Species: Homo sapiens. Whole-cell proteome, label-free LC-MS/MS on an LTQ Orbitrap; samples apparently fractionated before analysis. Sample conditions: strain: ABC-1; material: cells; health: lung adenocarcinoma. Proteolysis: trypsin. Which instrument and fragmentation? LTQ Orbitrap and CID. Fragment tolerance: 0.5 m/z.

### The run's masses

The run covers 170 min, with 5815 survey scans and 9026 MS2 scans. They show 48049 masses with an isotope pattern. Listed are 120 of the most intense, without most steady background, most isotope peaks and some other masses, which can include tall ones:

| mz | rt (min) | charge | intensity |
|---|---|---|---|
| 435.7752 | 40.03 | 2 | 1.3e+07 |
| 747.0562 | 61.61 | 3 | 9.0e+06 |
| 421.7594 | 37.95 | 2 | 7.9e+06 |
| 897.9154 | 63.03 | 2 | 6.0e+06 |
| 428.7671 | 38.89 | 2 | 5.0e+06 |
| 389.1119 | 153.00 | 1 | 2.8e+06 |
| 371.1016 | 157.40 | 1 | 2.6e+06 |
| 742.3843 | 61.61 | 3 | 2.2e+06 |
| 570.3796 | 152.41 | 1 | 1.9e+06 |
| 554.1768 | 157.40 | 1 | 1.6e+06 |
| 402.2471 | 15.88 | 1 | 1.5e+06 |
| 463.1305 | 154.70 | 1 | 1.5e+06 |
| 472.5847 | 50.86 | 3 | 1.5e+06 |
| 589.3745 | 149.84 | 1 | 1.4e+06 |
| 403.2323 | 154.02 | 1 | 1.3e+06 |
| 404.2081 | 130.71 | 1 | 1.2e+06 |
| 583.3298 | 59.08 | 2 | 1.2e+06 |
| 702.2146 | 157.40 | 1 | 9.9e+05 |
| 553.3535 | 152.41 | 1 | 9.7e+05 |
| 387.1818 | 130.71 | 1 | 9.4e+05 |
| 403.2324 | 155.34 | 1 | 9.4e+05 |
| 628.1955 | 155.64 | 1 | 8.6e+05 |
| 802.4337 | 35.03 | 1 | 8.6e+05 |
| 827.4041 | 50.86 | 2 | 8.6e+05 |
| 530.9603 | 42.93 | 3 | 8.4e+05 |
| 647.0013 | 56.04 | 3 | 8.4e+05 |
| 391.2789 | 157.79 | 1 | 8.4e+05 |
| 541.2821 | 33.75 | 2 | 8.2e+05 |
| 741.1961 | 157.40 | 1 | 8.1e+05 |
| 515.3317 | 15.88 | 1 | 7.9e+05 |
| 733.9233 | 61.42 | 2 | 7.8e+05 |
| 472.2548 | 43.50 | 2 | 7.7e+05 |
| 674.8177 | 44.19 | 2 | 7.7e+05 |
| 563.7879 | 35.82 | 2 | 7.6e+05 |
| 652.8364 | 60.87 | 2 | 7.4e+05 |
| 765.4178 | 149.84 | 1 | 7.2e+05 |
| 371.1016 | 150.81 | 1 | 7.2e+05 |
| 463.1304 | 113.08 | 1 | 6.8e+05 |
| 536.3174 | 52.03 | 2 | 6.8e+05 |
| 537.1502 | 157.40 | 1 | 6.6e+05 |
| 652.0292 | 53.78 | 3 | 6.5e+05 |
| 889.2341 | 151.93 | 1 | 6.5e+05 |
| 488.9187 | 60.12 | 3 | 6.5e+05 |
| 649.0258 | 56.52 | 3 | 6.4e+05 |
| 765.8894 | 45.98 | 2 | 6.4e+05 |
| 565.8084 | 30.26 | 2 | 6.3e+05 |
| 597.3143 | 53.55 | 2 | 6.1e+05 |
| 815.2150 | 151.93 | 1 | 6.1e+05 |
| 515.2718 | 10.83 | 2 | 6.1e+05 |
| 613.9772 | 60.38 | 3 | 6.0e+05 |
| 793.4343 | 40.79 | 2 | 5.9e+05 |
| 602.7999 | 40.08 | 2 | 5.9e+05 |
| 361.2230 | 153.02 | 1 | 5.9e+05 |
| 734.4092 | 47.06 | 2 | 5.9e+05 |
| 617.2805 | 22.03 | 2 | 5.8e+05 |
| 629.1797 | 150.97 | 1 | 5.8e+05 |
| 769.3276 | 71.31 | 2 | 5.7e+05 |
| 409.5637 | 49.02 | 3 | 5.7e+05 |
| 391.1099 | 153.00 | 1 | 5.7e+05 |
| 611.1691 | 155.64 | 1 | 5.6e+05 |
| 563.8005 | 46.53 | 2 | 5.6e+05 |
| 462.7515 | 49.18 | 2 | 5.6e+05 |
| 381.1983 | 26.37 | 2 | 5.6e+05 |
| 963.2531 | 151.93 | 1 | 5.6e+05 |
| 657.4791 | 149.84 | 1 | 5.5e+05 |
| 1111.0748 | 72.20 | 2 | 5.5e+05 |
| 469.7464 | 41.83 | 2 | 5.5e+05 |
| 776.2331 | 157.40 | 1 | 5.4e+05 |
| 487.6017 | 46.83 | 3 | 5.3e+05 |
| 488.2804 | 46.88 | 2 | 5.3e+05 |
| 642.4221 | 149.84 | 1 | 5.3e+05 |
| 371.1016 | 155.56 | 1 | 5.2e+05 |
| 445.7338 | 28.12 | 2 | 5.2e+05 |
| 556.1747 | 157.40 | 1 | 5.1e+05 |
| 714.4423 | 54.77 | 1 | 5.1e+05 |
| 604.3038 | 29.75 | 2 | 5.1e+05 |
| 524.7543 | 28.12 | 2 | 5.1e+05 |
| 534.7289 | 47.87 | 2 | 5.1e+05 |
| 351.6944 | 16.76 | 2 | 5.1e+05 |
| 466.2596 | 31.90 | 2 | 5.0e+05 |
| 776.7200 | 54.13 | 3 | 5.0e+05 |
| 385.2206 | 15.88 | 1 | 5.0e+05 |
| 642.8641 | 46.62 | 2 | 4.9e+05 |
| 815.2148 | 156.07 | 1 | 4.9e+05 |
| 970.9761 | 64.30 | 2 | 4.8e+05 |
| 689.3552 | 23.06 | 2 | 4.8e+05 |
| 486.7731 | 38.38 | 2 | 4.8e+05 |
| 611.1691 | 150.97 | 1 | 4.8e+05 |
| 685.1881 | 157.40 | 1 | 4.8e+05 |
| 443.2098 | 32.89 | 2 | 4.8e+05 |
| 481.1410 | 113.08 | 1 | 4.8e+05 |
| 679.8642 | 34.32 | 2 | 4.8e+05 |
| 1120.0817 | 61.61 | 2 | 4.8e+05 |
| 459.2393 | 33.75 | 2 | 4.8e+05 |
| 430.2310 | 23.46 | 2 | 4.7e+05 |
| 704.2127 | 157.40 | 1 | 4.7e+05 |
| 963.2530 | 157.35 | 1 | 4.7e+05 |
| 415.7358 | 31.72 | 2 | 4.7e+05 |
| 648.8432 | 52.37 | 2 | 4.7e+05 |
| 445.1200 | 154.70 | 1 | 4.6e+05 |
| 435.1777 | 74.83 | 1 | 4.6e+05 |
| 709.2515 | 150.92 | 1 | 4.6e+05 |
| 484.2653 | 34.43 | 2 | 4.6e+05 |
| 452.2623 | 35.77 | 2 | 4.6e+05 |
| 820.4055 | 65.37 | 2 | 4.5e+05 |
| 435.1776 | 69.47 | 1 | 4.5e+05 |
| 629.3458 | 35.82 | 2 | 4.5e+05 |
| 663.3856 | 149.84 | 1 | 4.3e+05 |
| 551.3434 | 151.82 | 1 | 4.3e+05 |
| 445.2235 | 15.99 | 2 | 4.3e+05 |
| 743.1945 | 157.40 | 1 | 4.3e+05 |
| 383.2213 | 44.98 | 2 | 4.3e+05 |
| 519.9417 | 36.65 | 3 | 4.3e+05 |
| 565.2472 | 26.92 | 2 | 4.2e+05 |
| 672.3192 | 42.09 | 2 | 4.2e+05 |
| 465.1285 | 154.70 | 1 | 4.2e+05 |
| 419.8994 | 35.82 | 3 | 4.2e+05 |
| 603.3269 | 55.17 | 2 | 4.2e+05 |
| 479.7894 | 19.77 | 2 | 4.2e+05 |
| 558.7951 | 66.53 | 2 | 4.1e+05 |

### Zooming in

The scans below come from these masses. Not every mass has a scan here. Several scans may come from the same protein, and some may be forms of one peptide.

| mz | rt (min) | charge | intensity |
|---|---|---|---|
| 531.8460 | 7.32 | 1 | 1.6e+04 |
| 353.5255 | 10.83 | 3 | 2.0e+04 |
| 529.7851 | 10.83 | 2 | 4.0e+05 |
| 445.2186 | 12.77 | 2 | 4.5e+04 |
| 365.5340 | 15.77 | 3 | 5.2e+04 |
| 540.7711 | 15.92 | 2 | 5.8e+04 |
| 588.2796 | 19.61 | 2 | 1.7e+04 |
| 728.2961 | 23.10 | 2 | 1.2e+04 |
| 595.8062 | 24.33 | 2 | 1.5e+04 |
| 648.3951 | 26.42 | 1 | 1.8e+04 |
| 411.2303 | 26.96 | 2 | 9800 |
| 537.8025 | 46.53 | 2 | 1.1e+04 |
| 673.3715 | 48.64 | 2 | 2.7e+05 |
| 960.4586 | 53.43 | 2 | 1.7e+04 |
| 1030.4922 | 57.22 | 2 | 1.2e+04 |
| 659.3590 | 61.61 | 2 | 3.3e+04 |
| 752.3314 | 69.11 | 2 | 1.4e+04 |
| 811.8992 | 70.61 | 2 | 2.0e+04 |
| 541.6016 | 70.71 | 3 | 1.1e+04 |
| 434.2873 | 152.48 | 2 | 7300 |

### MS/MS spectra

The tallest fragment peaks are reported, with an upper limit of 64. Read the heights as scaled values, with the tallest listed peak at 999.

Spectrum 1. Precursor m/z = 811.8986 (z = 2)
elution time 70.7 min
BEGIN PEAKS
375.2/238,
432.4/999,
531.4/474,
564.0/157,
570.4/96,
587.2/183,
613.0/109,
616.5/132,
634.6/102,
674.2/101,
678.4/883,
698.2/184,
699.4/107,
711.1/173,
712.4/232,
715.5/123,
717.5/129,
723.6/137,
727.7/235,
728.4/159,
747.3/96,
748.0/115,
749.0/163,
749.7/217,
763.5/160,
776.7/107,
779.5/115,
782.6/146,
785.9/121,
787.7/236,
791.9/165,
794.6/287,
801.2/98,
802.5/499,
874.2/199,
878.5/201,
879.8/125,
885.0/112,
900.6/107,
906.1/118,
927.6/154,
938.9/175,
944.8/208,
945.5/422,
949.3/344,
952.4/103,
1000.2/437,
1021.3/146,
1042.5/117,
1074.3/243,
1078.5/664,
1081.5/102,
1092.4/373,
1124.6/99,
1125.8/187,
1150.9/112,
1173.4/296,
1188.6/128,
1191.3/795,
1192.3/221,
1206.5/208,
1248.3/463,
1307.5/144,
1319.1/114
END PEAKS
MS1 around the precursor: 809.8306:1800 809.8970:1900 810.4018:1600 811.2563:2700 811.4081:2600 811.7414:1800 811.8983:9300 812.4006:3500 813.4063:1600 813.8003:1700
Ranked matches: {"AMTLQEAEAFVGAER": "99%"}
Peaks accounted for:
375.2 → y3
432.4 → y4
531.4 → y5
678.4 → y6
878.5 → y8
949.3 → y9
1078.5 → y10
1206.5 → y11
711.1 → y13^2
674.2 → b6
874.2 → b8
945.5 → b9
1092.4 → b10
1191.3 → b11
1188.6 → y11-H2O
728.4 → b7-NH3
927.6 → b9-H2O
802.5 → precursor-H2O^2
1192.3 → b11 M+1

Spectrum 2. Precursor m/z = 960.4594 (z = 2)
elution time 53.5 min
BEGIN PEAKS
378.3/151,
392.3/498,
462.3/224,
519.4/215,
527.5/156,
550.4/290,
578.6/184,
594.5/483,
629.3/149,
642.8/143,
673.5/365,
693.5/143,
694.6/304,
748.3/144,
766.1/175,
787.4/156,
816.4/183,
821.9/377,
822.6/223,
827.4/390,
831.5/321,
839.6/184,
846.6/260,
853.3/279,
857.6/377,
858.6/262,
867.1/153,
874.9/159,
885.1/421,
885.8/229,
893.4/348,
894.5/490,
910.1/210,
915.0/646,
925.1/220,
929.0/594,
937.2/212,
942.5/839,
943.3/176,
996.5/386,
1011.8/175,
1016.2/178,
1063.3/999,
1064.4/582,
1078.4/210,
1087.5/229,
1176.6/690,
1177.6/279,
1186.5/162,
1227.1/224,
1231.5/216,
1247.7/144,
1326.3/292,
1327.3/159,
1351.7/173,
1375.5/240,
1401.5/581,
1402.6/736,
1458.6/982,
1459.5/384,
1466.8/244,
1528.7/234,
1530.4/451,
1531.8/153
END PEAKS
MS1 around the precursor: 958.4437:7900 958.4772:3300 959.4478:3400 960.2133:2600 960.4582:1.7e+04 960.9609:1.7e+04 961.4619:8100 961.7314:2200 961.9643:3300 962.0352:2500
Ranked matches: {"C[+71.0371]SEAGPGALGLEAVSDSGTK": "90%"}
Peaks accounted for:
392.3 → y4
594.5 → y6
693.5 → y7
893.4 → y9
1063.3 → y11
1176.6 → y12
1247.7 → y13
1401.5 → y15
1458.6 → y16
462.3 → b4
519.4 → b5
857.6 → b9
1528.7 → b16
858.6 → b9 M+1
1064.4 → y11 M+1
1177.6 → y12 M+1
1459.5 → y16 M+1

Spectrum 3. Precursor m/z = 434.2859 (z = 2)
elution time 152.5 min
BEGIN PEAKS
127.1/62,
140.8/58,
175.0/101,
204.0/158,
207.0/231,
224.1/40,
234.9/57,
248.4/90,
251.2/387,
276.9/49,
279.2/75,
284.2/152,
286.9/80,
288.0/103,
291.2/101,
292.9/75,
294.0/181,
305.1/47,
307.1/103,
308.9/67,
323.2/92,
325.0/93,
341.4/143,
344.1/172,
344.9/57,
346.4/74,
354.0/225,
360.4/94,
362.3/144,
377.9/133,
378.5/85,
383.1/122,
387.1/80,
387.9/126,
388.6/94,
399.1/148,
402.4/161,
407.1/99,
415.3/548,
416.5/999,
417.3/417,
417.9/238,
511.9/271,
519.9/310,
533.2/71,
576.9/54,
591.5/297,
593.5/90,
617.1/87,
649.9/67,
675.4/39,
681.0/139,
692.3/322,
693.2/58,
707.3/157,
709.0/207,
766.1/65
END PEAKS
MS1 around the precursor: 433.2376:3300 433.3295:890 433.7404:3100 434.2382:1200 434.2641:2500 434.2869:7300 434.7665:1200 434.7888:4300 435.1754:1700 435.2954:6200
Ranked matches: not identified

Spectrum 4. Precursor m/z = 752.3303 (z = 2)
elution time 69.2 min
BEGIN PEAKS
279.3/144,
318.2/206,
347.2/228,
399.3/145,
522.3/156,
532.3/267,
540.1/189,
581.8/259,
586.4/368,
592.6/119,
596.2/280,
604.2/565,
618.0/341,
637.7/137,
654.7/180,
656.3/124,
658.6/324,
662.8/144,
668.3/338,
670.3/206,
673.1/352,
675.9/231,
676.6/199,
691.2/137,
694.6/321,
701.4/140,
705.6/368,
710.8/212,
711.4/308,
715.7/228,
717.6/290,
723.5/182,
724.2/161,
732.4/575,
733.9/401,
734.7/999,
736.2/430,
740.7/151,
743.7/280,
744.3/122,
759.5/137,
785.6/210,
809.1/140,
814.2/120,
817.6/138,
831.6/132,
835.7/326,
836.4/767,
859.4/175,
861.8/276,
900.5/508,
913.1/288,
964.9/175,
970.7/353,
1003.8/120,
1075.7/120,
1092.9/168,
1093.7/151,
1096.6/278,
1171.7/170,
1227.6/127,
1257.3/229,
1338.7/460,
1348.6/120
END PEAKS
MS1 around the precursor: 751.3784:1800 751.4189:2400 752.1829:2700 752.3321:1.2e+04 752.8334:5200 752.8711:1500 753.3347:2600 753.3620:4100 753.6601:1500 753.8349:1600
Ranked matches: {"FMEPVTMQESGTF": "99%"}
Peaks accounted for:
540.1 → y5
668.3 → y6
900.5 → y8
1096.6 → y10
279.3 → b2
604.2 → b5
705.6 → b6
836.4 → b7
1338.7 → b12
522.3 → y5-H2O
586.4 → b5-H2O
743.7 → precursor-H2O^2

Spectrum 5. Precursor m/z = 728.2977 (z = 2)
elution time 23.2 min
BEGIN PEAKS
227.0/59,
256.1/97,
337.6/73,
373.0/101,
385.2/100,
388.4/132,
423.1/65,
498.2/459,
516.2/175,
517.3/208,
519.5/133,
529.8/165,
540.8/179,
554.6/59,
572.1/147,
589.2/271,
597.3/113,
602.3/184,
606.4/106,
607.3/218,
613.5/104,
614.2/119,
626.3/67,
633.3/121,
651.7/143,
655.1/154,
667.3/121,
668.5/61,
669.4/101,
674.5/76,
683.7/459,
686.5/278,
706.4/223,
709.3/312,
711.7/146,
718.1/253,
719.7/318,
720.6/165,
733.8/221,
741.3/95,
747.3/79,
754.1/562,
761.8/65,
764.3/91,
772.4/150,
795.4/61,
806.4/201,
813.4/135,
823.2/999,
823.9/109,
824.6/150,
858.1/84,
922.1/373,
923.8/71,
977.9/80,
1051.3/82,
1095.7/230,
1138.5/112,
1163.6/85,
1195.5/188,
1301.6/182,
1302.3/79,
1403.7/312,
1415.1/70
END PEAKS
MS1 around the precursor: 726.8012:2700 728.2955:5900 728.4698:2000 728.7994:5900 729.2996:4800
Ranked matches: {"EMGSEVSEDSEEK": "99%"}
Peaks accounted for:
607.3 → y5
823.2 → y7
922.1 → y8
1138.5 → y10
1195.5 → y11
633.3 → b6
516.2 → b5-H2O
589.2 → y5-H2O or y11-H2O^2
1051.3 → b10 or y9
719.7 → precursor-H2O^2

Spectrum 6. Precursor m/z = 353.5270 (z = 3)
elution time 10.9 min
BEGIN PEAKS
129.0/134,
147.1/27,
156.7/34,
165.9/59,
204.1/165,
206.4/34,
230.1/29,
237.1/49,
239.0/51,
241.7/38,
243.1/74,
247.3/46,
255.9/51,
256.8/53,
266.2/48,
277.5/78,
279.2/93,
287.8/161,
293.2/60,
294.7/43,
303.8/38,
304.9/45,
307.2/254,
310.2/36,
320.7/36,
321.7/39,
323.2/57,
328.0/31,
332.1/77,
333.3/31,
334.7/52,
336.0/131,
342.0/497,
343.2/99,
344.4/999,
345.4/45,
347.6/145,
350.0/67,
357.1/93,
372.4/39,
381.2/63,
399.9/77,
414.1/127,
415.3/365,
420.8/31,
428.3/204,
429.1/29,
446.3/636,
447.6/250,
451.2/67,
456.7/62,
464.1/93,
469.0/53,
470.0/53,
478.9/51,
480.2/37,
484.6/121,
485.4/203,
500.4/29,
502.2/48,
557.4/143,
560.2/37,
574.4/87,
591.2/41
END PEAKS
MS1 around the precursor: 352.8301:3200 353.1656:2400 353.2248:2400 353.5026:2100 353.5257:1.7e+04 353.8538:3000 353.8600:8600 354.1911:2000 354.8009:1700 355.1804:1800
Ranked matches: {"KVEGAQNQGK": "99%"}
Peaks accounted for:
147.1 → y1
204.1 → y2
446.3 → y4
574.4 → y5
287.8 → y5^2
357.1 → b3
414.1 → b4
485.4 → b5
307.2 → b6^2
129.0 → y1-H2O
428.3 → b8^2 or y4-H2O
347.6 → precursor-H2O^3

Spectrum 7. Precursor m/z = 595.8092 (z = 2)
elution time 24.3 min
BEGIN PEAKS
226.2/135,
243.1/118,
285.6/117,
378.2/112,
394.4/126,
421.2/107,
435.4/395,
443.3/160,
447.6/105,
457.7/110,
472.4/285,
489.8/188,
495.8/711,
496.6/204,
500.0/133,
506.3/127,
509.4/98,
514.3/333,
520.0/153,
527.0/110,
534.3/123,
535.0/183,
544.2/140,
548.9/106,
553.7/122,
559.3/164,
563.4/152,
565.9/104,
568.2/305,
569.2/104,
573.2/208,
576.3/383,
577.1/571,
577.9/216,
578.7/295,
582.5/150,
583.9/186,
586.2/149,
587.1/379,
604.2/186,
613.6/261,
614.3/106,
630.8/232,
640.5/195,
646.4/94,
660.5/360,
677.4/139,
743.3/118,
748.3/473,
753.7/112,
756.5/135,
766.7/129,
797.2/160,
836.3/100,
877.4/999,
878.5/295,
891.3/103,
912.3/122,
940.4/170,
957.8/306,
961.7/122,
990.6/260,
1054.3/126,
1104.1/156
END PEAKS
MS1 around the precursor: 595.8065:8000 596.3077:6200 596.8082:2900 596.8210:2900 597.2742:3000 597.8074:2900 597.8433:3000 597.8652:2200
Ranked matches: {"SLIEANQSNSK": "99%"}
Peaks accounted for:
435.4 → y4
563.4 → y5
677.4 → y6
748.3 → y7
877.4 → y8
990.6 → y9
495.8 → y9^2
443.3 → b4
514.3 → b5
756.5 → b7
957.8 → b9
940.4 → b9-NH3
587.1 → precursor-H2O^2
878.5 → y8 M+1

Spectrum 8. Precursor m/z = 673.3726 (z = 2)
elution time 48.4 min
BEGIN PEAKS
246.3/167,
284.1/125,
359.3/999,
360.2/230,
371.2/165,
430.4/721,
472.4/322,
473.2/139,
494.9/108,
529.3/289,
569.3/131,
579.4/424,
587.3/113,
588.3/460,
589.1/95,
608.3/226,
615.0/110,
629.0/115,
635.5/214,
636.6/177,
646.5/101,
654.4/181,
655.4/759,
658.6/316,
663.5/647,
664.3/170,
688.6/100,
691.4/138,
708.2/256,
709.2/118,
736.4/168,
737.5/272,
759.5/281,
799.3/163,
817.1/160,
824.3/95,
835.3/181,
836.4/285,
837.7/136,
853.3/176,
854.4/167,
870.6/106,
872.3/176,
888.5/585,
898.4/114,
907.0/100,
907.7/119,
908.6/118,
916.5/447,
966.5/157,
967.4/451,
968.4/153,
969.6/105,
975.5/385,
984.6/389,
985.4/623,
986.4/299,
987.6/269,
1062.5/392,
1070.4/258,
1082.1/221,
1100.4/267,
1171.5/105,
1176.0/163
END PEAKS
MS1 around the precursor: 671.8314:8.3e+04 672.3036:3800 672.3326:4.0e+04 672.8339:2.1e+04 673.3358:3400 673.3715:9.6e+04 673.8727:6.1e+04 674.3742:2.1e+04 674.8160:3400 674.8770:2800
Ranked matches: {"VALSSETEVALAR": "99%"}
Peaks accounted for:
246.3 → y2
359.3 → y3
430.4 → y4
529.3 → y5
658.6 → y6
759.5 → y7
888.5 → y8
975.5 → y9
1062.5 → y10
588.3 → y11^2
284.1 → b3
371.2 → b4
587.3 → b6
916.5 → b9
1100.4 → b11
1171.5 → b12
569.3 → b6-H2O
799.3 → b8-H2O
898.4 → b9-H2O
969.6 → b10-H2O
360.2 → y3 M+1

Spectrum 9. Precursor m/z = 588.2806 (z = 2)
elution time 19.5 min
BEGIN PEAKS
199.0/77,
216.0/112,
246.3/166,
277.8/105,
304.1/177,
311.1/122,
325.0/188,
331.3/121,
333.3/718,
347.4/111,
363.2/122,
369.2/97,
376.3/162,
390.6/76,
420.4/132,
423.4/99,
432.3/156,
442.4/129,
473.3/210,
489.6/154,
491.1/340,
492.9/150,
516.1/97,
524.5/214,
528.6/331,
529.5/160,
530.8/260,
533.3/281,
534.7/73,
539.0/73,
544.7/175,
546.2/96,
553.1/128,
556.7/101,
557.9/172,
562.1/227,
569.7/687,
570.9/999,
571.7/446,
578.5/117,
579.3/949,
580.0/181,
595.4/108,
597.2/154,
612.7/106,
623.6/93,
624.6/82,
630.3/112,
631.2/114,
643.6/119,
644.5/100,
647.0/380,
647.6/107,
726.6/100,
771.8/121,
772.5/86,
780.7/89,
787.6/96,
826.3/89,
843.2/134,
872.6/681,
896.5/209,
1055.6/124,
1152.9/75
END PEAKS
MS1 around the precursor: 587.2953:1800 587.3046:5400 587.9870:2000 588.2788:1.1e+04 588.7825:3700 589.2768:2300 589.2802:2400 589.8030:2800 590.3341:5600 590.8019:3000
Ranked matches: {"C[+71.0371]ETQNPVSAR": "90%"}
Peaks accounted for:
246.3 → y2
333.3 → y3
432.3 → y4
643.6 → y6
872.6 → y8
304.1 → b2
533.3 → b4
647.0 → b5
630.3 → b5-NH3
579.3 → precursor-H2O^2

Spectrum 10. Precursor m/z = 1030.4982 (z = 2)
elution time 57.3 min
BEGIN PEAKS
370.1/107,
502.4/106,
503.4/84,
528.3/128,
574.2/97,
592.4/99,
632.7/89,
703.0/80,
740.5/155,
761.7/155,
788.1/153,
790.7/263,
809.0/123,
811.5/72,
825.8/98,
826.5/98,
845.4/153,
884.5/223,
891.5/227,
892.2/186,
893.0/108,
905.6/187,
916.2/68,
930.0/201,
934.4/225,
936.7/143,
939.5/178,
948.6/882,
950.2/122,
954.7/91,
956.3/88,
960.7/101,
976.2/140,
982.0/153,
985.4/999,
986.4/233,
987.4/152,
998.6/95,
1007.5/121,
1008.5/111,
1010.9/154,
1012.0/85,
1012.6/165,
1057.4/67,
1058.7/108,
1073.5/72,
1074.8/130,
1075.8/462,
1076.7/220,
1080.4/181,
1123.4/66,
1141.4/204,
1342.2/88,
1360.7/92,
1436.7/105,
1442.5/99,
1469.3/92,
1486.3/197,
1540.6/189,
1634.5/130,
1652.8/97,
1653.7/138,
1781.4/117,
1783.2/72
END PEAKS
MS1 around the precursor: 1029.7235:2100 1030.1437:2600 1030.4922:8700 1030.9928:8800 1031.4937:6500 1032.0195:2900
Ranked matches: {"EIEMASEERPPAQALEIM[+15.9949]": "65%", "something else": "35%"}
Peaks accounted for:
592.4 → y5
985.4 → y9
1141.4 → y10
574.2 → b5
1652.8 → b15
1123.4 → y10-H2O
1540.6 → y14-NH3
1057.4 → b9-H2O
891.5 → a8 or b16^2
986.4 → y9 M+1

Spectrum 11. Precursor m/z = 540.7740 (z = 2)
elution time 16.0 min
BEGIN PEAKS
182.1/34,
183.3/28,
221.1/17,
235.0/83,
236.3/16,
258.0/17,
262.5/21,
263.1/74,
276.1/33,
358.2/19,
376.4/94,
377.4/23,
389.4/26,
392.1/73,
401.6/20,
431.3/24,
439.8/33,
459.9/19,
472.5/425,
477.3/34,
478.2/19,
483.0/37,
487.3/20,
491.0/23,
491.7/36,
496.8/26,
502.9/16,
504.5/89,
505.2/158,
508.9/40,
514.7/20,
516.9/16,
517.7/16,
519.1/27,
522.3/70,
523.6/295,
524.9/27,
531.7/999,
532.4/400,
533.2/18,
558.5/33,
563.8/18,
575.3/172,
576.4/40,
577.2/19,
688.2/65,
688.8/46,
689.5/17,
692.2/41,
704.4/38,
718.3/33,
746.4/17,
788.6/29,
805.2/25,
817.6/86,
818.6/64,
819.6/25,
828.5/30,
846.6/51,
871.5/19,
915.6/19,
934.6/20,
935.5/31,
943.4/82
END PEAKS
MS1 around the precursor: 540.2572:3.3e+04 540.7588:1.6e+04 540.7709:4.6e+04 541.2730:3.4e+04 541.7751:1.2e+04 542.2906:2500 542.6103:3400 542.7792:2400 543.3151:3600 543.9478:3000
Ranked matches: {"MMEIAKAMR": "60%", "HPQAEEIEK": "15%", "something else": "25%"}
More than one peptide fits the precursor and some of the fragments.
Fragments explained for the first candidate:
263.1 → b2
392.1 → b3
704.4 → b6
487.3 → b4-H2O
235.0 → a2
505.2 → b4 or y4
531.7 → precursor-H2O^2

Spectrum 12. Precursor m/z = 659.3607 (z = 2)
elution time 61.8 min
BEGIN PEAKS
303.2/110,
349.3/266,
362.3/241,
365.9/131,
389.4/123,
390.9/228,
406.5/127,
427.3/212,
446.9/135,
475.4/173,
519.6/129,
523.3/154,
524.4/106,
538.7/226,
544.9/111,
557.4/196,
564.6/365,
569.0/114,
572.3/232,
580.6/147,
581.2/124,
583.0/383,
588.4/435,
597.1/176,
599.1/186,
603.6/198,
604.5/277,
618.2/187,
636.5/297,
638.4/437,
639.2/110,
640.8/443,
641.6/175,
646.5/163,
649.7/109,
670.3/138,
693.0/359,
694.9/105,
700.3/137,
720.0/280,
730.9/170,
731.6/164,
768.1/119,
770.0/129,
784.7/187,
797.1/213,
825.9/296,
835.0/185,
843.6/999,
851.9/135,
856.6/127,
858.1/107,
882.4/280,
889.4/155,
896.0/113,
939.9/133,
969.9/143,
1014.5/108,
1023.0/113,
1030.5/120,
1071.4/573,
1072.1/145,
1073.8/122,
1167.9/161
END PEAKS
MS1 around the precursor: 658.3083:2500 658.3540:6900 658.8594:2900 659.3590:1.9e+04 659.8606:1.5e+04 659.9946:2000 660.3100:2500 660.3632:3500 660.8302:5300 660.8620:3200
Ranked matches: {"FVDIPQLGVSDK": "95%"}
Peaks accounted for:
349.3 → y3
618.2 → y6
843.6 → y8
1071.4 → y10
362.3 → b3
475.4 → b4
572.3 → b5
700.3 → b6

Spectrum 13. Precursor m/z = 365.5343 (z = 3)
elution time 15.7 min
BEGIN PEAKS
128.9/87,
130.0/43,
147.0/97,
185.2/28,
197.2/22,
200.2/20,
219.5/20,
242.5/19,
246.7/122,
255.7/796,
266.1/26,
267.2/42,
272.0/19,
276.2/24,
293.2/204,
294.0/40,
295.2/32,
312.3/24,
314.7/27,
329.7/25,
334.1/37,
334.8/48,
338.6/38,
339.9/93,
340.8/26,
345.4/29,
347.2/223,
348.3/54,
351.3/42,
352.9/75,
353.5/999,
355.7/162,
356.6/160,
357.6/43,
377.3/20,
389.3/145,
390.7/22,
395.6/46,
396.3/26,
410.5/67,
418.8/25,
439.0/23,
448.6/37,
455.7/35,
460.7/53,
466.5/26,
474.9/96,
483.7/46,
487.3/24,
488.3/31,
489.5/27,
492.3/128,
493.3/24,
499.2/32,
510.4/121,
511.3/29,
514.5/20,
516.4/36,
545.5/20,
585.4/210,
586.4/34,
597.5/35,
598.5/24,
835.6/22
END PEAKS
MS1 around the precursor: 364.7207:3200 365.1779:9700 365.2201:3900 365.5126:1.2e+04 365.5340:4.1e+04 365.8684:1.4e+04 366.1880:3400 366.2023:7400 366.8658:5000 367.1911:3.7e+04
Ranked matches: {"HEKDPVLEK": "99%"}
Peaks accounted for:
147.0 → y1
276.2 → y2
389.3 → y3
488.3 → y4
585.4 → y5
293.2 → y5^2
267.2 → b2
510.4 → b4
255.7 → b4^2
353.5 → b6^2
474.9 → b8^2
492.3 → b4-H2O
246.7 → b4-H2O^2
493.3 → b4-H2O M+1
511.3 → b4 M+1
586.4 → y5 M+1

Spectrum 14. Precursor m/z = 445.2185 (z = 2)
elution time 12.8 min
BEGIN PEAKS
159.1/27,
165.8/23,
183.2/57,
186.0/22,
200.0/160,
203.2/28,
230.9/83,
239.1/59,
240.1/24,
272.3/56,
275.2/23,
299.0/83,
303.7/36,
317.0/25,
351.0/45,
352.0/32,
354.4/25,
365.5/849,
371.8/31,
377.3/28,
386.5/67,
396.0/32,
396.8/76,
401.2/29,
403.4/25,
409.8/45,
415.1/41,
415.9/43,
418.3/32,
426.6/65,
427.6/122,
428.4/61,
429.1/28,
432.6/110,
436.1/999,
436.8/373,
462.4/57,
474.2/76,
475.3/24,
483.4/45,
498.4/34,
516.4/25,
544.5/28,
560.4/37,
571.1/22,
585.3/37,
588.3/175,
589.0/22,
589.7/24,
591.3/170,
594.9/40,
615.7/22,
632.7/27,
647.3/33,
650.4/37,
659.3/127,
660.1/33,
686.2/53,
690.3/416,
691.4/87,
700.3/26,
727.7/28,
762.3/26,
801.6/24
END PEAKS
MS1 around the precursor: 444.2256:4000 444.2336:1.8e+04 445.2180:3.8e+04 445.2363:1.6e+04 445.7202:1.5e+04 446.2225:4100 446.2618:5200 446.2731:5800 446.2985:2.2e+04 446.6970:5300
Ranked matches: {"AQVEEEGK": "95%"}
Peaks accounted for:
591.3 → y5
690.3 → y6
200.0 → b2
299.0 → b3
686.2 → b6
436.1 → precursor-H2O^2
691.4 → y6 M+1

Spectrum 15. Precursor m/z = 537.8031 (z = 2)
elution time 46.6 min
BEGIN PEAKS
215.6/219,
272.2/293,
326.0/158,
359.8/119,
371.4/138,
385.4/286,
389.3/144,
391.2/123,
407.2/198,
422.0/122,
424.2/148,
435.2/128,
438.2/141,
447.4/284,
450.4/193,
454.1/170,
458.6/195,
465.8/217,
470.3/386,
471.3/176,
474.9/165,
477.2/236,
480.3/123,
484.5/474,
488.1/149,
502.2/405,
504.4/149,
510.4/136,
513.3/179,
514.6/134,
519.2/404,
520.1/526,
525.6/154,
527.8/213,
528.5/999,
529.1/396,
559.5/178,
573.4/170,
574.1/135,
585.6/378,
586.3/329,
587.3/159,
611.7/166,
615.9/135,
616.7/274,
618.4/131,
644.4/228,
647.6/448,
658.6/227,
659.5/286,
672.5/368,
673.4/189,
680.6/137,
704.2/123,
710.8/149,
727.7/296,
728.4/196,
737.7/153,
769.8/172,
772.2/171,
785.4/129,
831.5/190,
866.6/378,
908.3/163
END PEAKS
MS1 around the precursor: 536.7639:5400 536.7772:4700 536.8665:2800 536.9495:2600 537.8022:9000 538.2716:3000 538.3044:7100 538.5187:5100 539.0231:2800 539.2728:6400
Ranked matches: {"SSPVYGLVPR": "65%", "something else": "35%"}
Peaks accounted for:
484.5 → y4
573.4 → b6-H2O
272.2 → b3 or y2
371.4 → y3 or b4
528.5 → precursor-H2O^2

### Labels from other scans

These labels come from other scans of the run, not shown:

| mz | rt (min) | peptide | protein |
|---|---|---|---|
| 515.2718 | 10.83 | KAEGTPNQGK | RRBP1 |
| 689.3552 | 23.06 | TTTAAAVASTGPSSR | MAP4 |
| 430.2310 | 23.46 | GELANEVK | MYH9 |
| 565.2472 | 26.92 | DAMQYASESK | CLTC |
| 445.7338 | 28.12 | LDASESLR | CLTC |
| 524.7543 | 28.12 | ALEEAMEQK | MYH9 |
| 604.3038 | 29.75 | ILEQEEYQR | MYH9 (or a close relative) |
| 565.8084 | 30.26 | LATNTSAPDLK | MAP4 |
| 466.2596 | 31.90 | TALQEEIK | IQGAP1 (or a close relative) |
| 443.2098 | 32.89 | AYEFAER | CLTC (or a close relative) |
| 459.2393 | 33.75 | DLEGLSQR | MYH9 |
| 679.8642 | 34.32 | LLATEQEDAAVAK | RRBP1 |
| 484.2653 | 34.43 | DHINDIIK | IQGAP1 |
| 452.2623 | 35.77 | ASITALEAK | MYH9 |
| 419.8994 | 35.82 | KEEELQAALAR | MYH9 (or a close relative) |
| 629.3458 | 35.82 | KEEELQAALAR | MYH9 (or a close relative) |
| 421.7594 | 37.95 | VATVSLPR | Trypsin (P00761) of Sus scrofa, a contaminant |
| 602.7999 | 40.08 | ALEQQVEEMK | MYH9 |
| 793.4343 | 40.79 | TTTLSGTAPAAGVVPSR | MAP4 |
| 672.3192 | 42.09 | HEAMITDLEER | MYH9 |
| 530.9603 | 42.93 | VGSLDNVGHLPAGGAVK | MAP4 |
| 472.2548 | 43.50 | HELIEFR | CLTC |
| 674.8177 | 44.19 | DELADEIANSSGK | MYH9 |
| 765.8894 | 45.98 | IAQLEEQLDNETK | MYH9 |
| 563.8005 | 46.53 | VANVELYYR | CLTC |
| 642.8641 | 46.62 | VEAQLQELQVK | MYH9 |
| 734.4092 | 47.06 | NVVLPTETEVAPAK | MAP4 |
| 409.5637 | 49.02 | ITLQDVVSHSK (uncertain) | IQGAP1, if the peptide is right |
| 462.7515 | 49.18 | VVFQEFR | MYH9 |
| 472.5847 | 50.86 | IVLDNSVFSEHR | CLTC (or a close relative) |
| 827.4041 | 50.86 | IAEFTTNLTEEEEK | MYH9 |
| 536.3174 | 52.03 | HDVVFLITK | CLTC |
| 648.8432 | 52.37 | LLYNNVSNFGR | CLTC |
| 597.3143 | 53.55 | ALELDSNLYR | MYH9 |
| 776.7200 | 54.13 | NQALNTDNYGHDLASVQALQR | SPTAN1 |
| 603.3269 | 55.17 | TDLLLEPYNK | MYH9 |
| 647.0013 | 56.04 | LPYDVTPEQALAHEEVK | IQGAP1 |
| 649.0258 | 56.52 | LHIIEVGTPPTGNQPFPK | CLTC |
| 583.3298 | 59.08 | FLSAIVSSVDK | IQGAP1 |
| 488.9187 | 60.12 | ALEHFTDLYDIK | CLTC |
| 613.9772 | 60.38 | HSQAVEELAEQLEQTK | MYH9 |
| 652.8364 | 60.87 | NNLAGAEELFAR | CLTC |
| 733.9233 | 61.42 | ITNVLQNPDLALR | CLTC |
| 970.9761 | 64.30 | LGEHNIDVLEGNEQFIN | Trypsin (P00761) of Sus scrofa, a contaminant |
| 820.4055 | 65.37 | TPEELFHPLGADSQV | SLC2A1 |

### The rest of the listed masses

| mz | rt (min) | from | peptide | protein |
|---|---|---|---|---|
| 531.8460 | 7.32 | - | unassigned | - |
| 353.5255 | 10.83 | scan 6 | KVEGAQNQGK | RRBP1 |
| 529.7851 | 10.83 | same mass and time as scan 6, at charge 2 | KVEGAQNQGK | RRBP1 |
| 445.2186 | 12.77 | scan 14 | AQVEEEGK | EVPL |
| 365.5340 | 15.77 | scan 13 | HEKDPVLEK | EVPL |
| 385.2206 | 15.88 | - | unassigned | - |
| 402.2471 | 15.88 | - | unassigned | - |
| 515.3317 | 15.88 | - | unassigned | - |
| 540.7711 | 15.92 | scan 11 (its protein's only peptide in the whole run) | MMEIAKAMR (uncertain) | POLR1E, if the peptide is right (rests on one peptide) |
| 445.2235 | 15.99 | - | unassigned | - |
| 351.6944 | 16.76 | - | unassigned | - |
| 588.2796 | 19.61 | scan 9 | C[+71.0371]ETQNPVSAR | CEACAM5 |
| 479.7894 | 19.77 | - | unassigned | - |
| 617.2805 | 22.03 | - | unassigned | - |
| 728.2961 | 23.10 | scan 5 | EMGSEVSEDSEEK | GCC2 |
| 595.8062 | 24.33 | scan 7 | SLIEANQSNSK | EXPH5 |
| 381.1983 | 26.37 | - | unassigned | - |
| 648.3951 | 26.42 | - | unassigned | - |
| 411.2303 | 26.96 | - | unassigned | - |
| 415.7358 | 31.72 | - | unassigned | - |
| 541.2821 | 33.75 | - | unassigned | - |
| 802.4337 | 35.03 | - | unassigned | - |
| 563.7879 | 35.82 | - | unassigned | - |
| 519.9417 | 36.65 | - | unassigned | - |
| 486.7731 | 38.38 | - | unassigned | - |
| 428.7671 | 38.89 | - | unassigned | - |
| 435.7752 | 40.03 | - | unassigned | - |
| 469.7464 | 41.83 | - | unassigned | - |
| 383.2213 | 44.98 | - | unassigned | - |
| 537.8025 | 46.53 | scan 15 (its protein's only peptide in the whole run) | SSPVYGLVPR (uncertain) | NAALADL1 (or a close relative), if the peptide is right (rests on one peptide) |
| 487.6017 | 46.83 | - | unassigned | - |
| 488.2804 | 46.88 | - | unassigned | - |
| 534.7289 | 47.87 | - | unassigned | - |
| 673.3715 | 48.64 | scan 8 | VALSSETEVALAR | MAP4 |
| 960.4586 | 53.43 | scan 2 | C[+71.0371]SEAGPGALGLEAVSDSGTK | FLNB |
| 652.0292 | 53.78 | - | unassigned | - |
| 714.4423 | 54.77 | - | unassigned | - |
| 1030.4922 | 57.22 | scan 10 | EIEMASEERPPAQALEIM[+15.9949] (uncertain) | MAP4, if the peptide is right |
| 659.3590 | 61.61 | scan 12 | FVDIPQLGVSDK | COBLL1 |
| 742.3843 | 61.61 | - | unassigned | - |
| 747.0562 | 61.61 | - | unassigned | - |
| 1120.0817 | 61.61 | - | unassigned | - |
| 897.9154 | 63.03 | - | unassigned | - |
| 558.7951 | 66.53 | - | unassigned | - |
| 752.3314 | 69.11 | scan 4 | FMEPVTMQESGTF | PLXNB2 |
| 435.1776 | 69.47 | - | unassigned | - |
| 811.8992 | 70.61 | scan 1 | AMTLQEAEAFVGAER | PLXNB2 |
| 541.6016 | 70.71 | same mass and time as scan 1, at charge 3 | AMTLQEAEAFVGAER | PLXNB2 |
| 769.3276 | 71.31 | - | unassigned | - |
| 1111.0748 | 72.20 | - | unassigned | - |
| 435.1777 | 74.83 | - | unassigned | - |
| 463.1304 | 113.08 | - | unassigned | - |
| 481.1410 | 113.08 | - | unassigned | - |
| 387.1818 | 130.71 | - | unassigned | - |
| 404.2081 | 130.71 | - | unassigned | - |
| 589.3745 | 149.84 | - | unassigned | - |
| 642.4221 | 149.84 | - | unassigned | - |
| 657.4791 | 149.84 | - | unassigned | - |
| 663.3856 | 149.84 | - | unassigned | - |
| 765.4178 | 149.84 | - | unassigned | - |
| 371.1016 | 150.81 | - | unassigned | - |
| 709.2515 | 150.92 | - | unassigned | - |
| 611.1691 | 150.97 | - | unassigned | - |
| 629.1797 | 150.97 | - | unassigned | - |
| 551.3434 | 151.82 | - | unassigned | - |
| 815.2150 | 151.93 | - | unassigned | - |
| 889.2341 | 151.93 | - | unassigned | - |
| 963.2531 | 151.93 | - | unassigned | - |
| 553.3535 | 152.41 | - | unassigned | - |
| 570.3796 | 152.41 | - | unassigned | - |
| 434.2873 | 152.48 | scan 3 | unassigned | - |
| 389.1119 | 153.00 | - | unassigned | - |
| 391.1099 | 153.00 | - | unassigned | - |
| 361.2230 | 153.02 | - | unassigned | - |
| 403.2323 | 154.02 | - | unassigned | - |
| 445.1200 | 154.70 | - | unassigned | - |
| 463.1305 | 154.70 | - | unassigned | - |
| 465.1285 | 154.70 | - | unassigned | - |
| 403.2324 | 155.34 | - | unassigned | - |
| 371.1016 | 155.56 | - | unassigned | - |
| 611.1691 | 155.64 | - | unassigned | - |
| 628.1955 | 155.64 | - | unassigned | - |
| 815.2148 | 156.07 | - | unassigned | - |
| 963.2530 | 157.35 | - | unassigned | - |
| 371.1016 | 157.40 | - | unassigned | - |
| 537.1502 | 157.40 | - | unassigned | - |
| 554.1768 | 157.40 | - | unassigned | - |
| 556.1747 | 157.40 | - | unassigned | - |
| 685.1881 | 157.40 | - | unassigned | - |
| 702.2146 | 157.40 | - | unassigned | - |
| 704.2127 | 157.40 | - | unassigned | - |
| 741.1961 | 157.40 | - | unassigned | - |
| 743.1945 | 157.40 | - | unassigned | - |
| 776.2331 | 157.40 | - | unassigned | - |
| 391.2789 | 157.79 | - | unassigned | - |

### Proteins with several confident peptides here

- Scans 1 and 4: 2 peptides of Plexin-B2 (PLXNB2, O15031). These scans cover residues 709-721 and 1122-1136 of its 1838 residues.
- Scans 13 and 14: 2 peptides of Envoplakin (EVPL, Q92817). These scans cover residues 977-984 and 1320-1328 of its 2033 residues.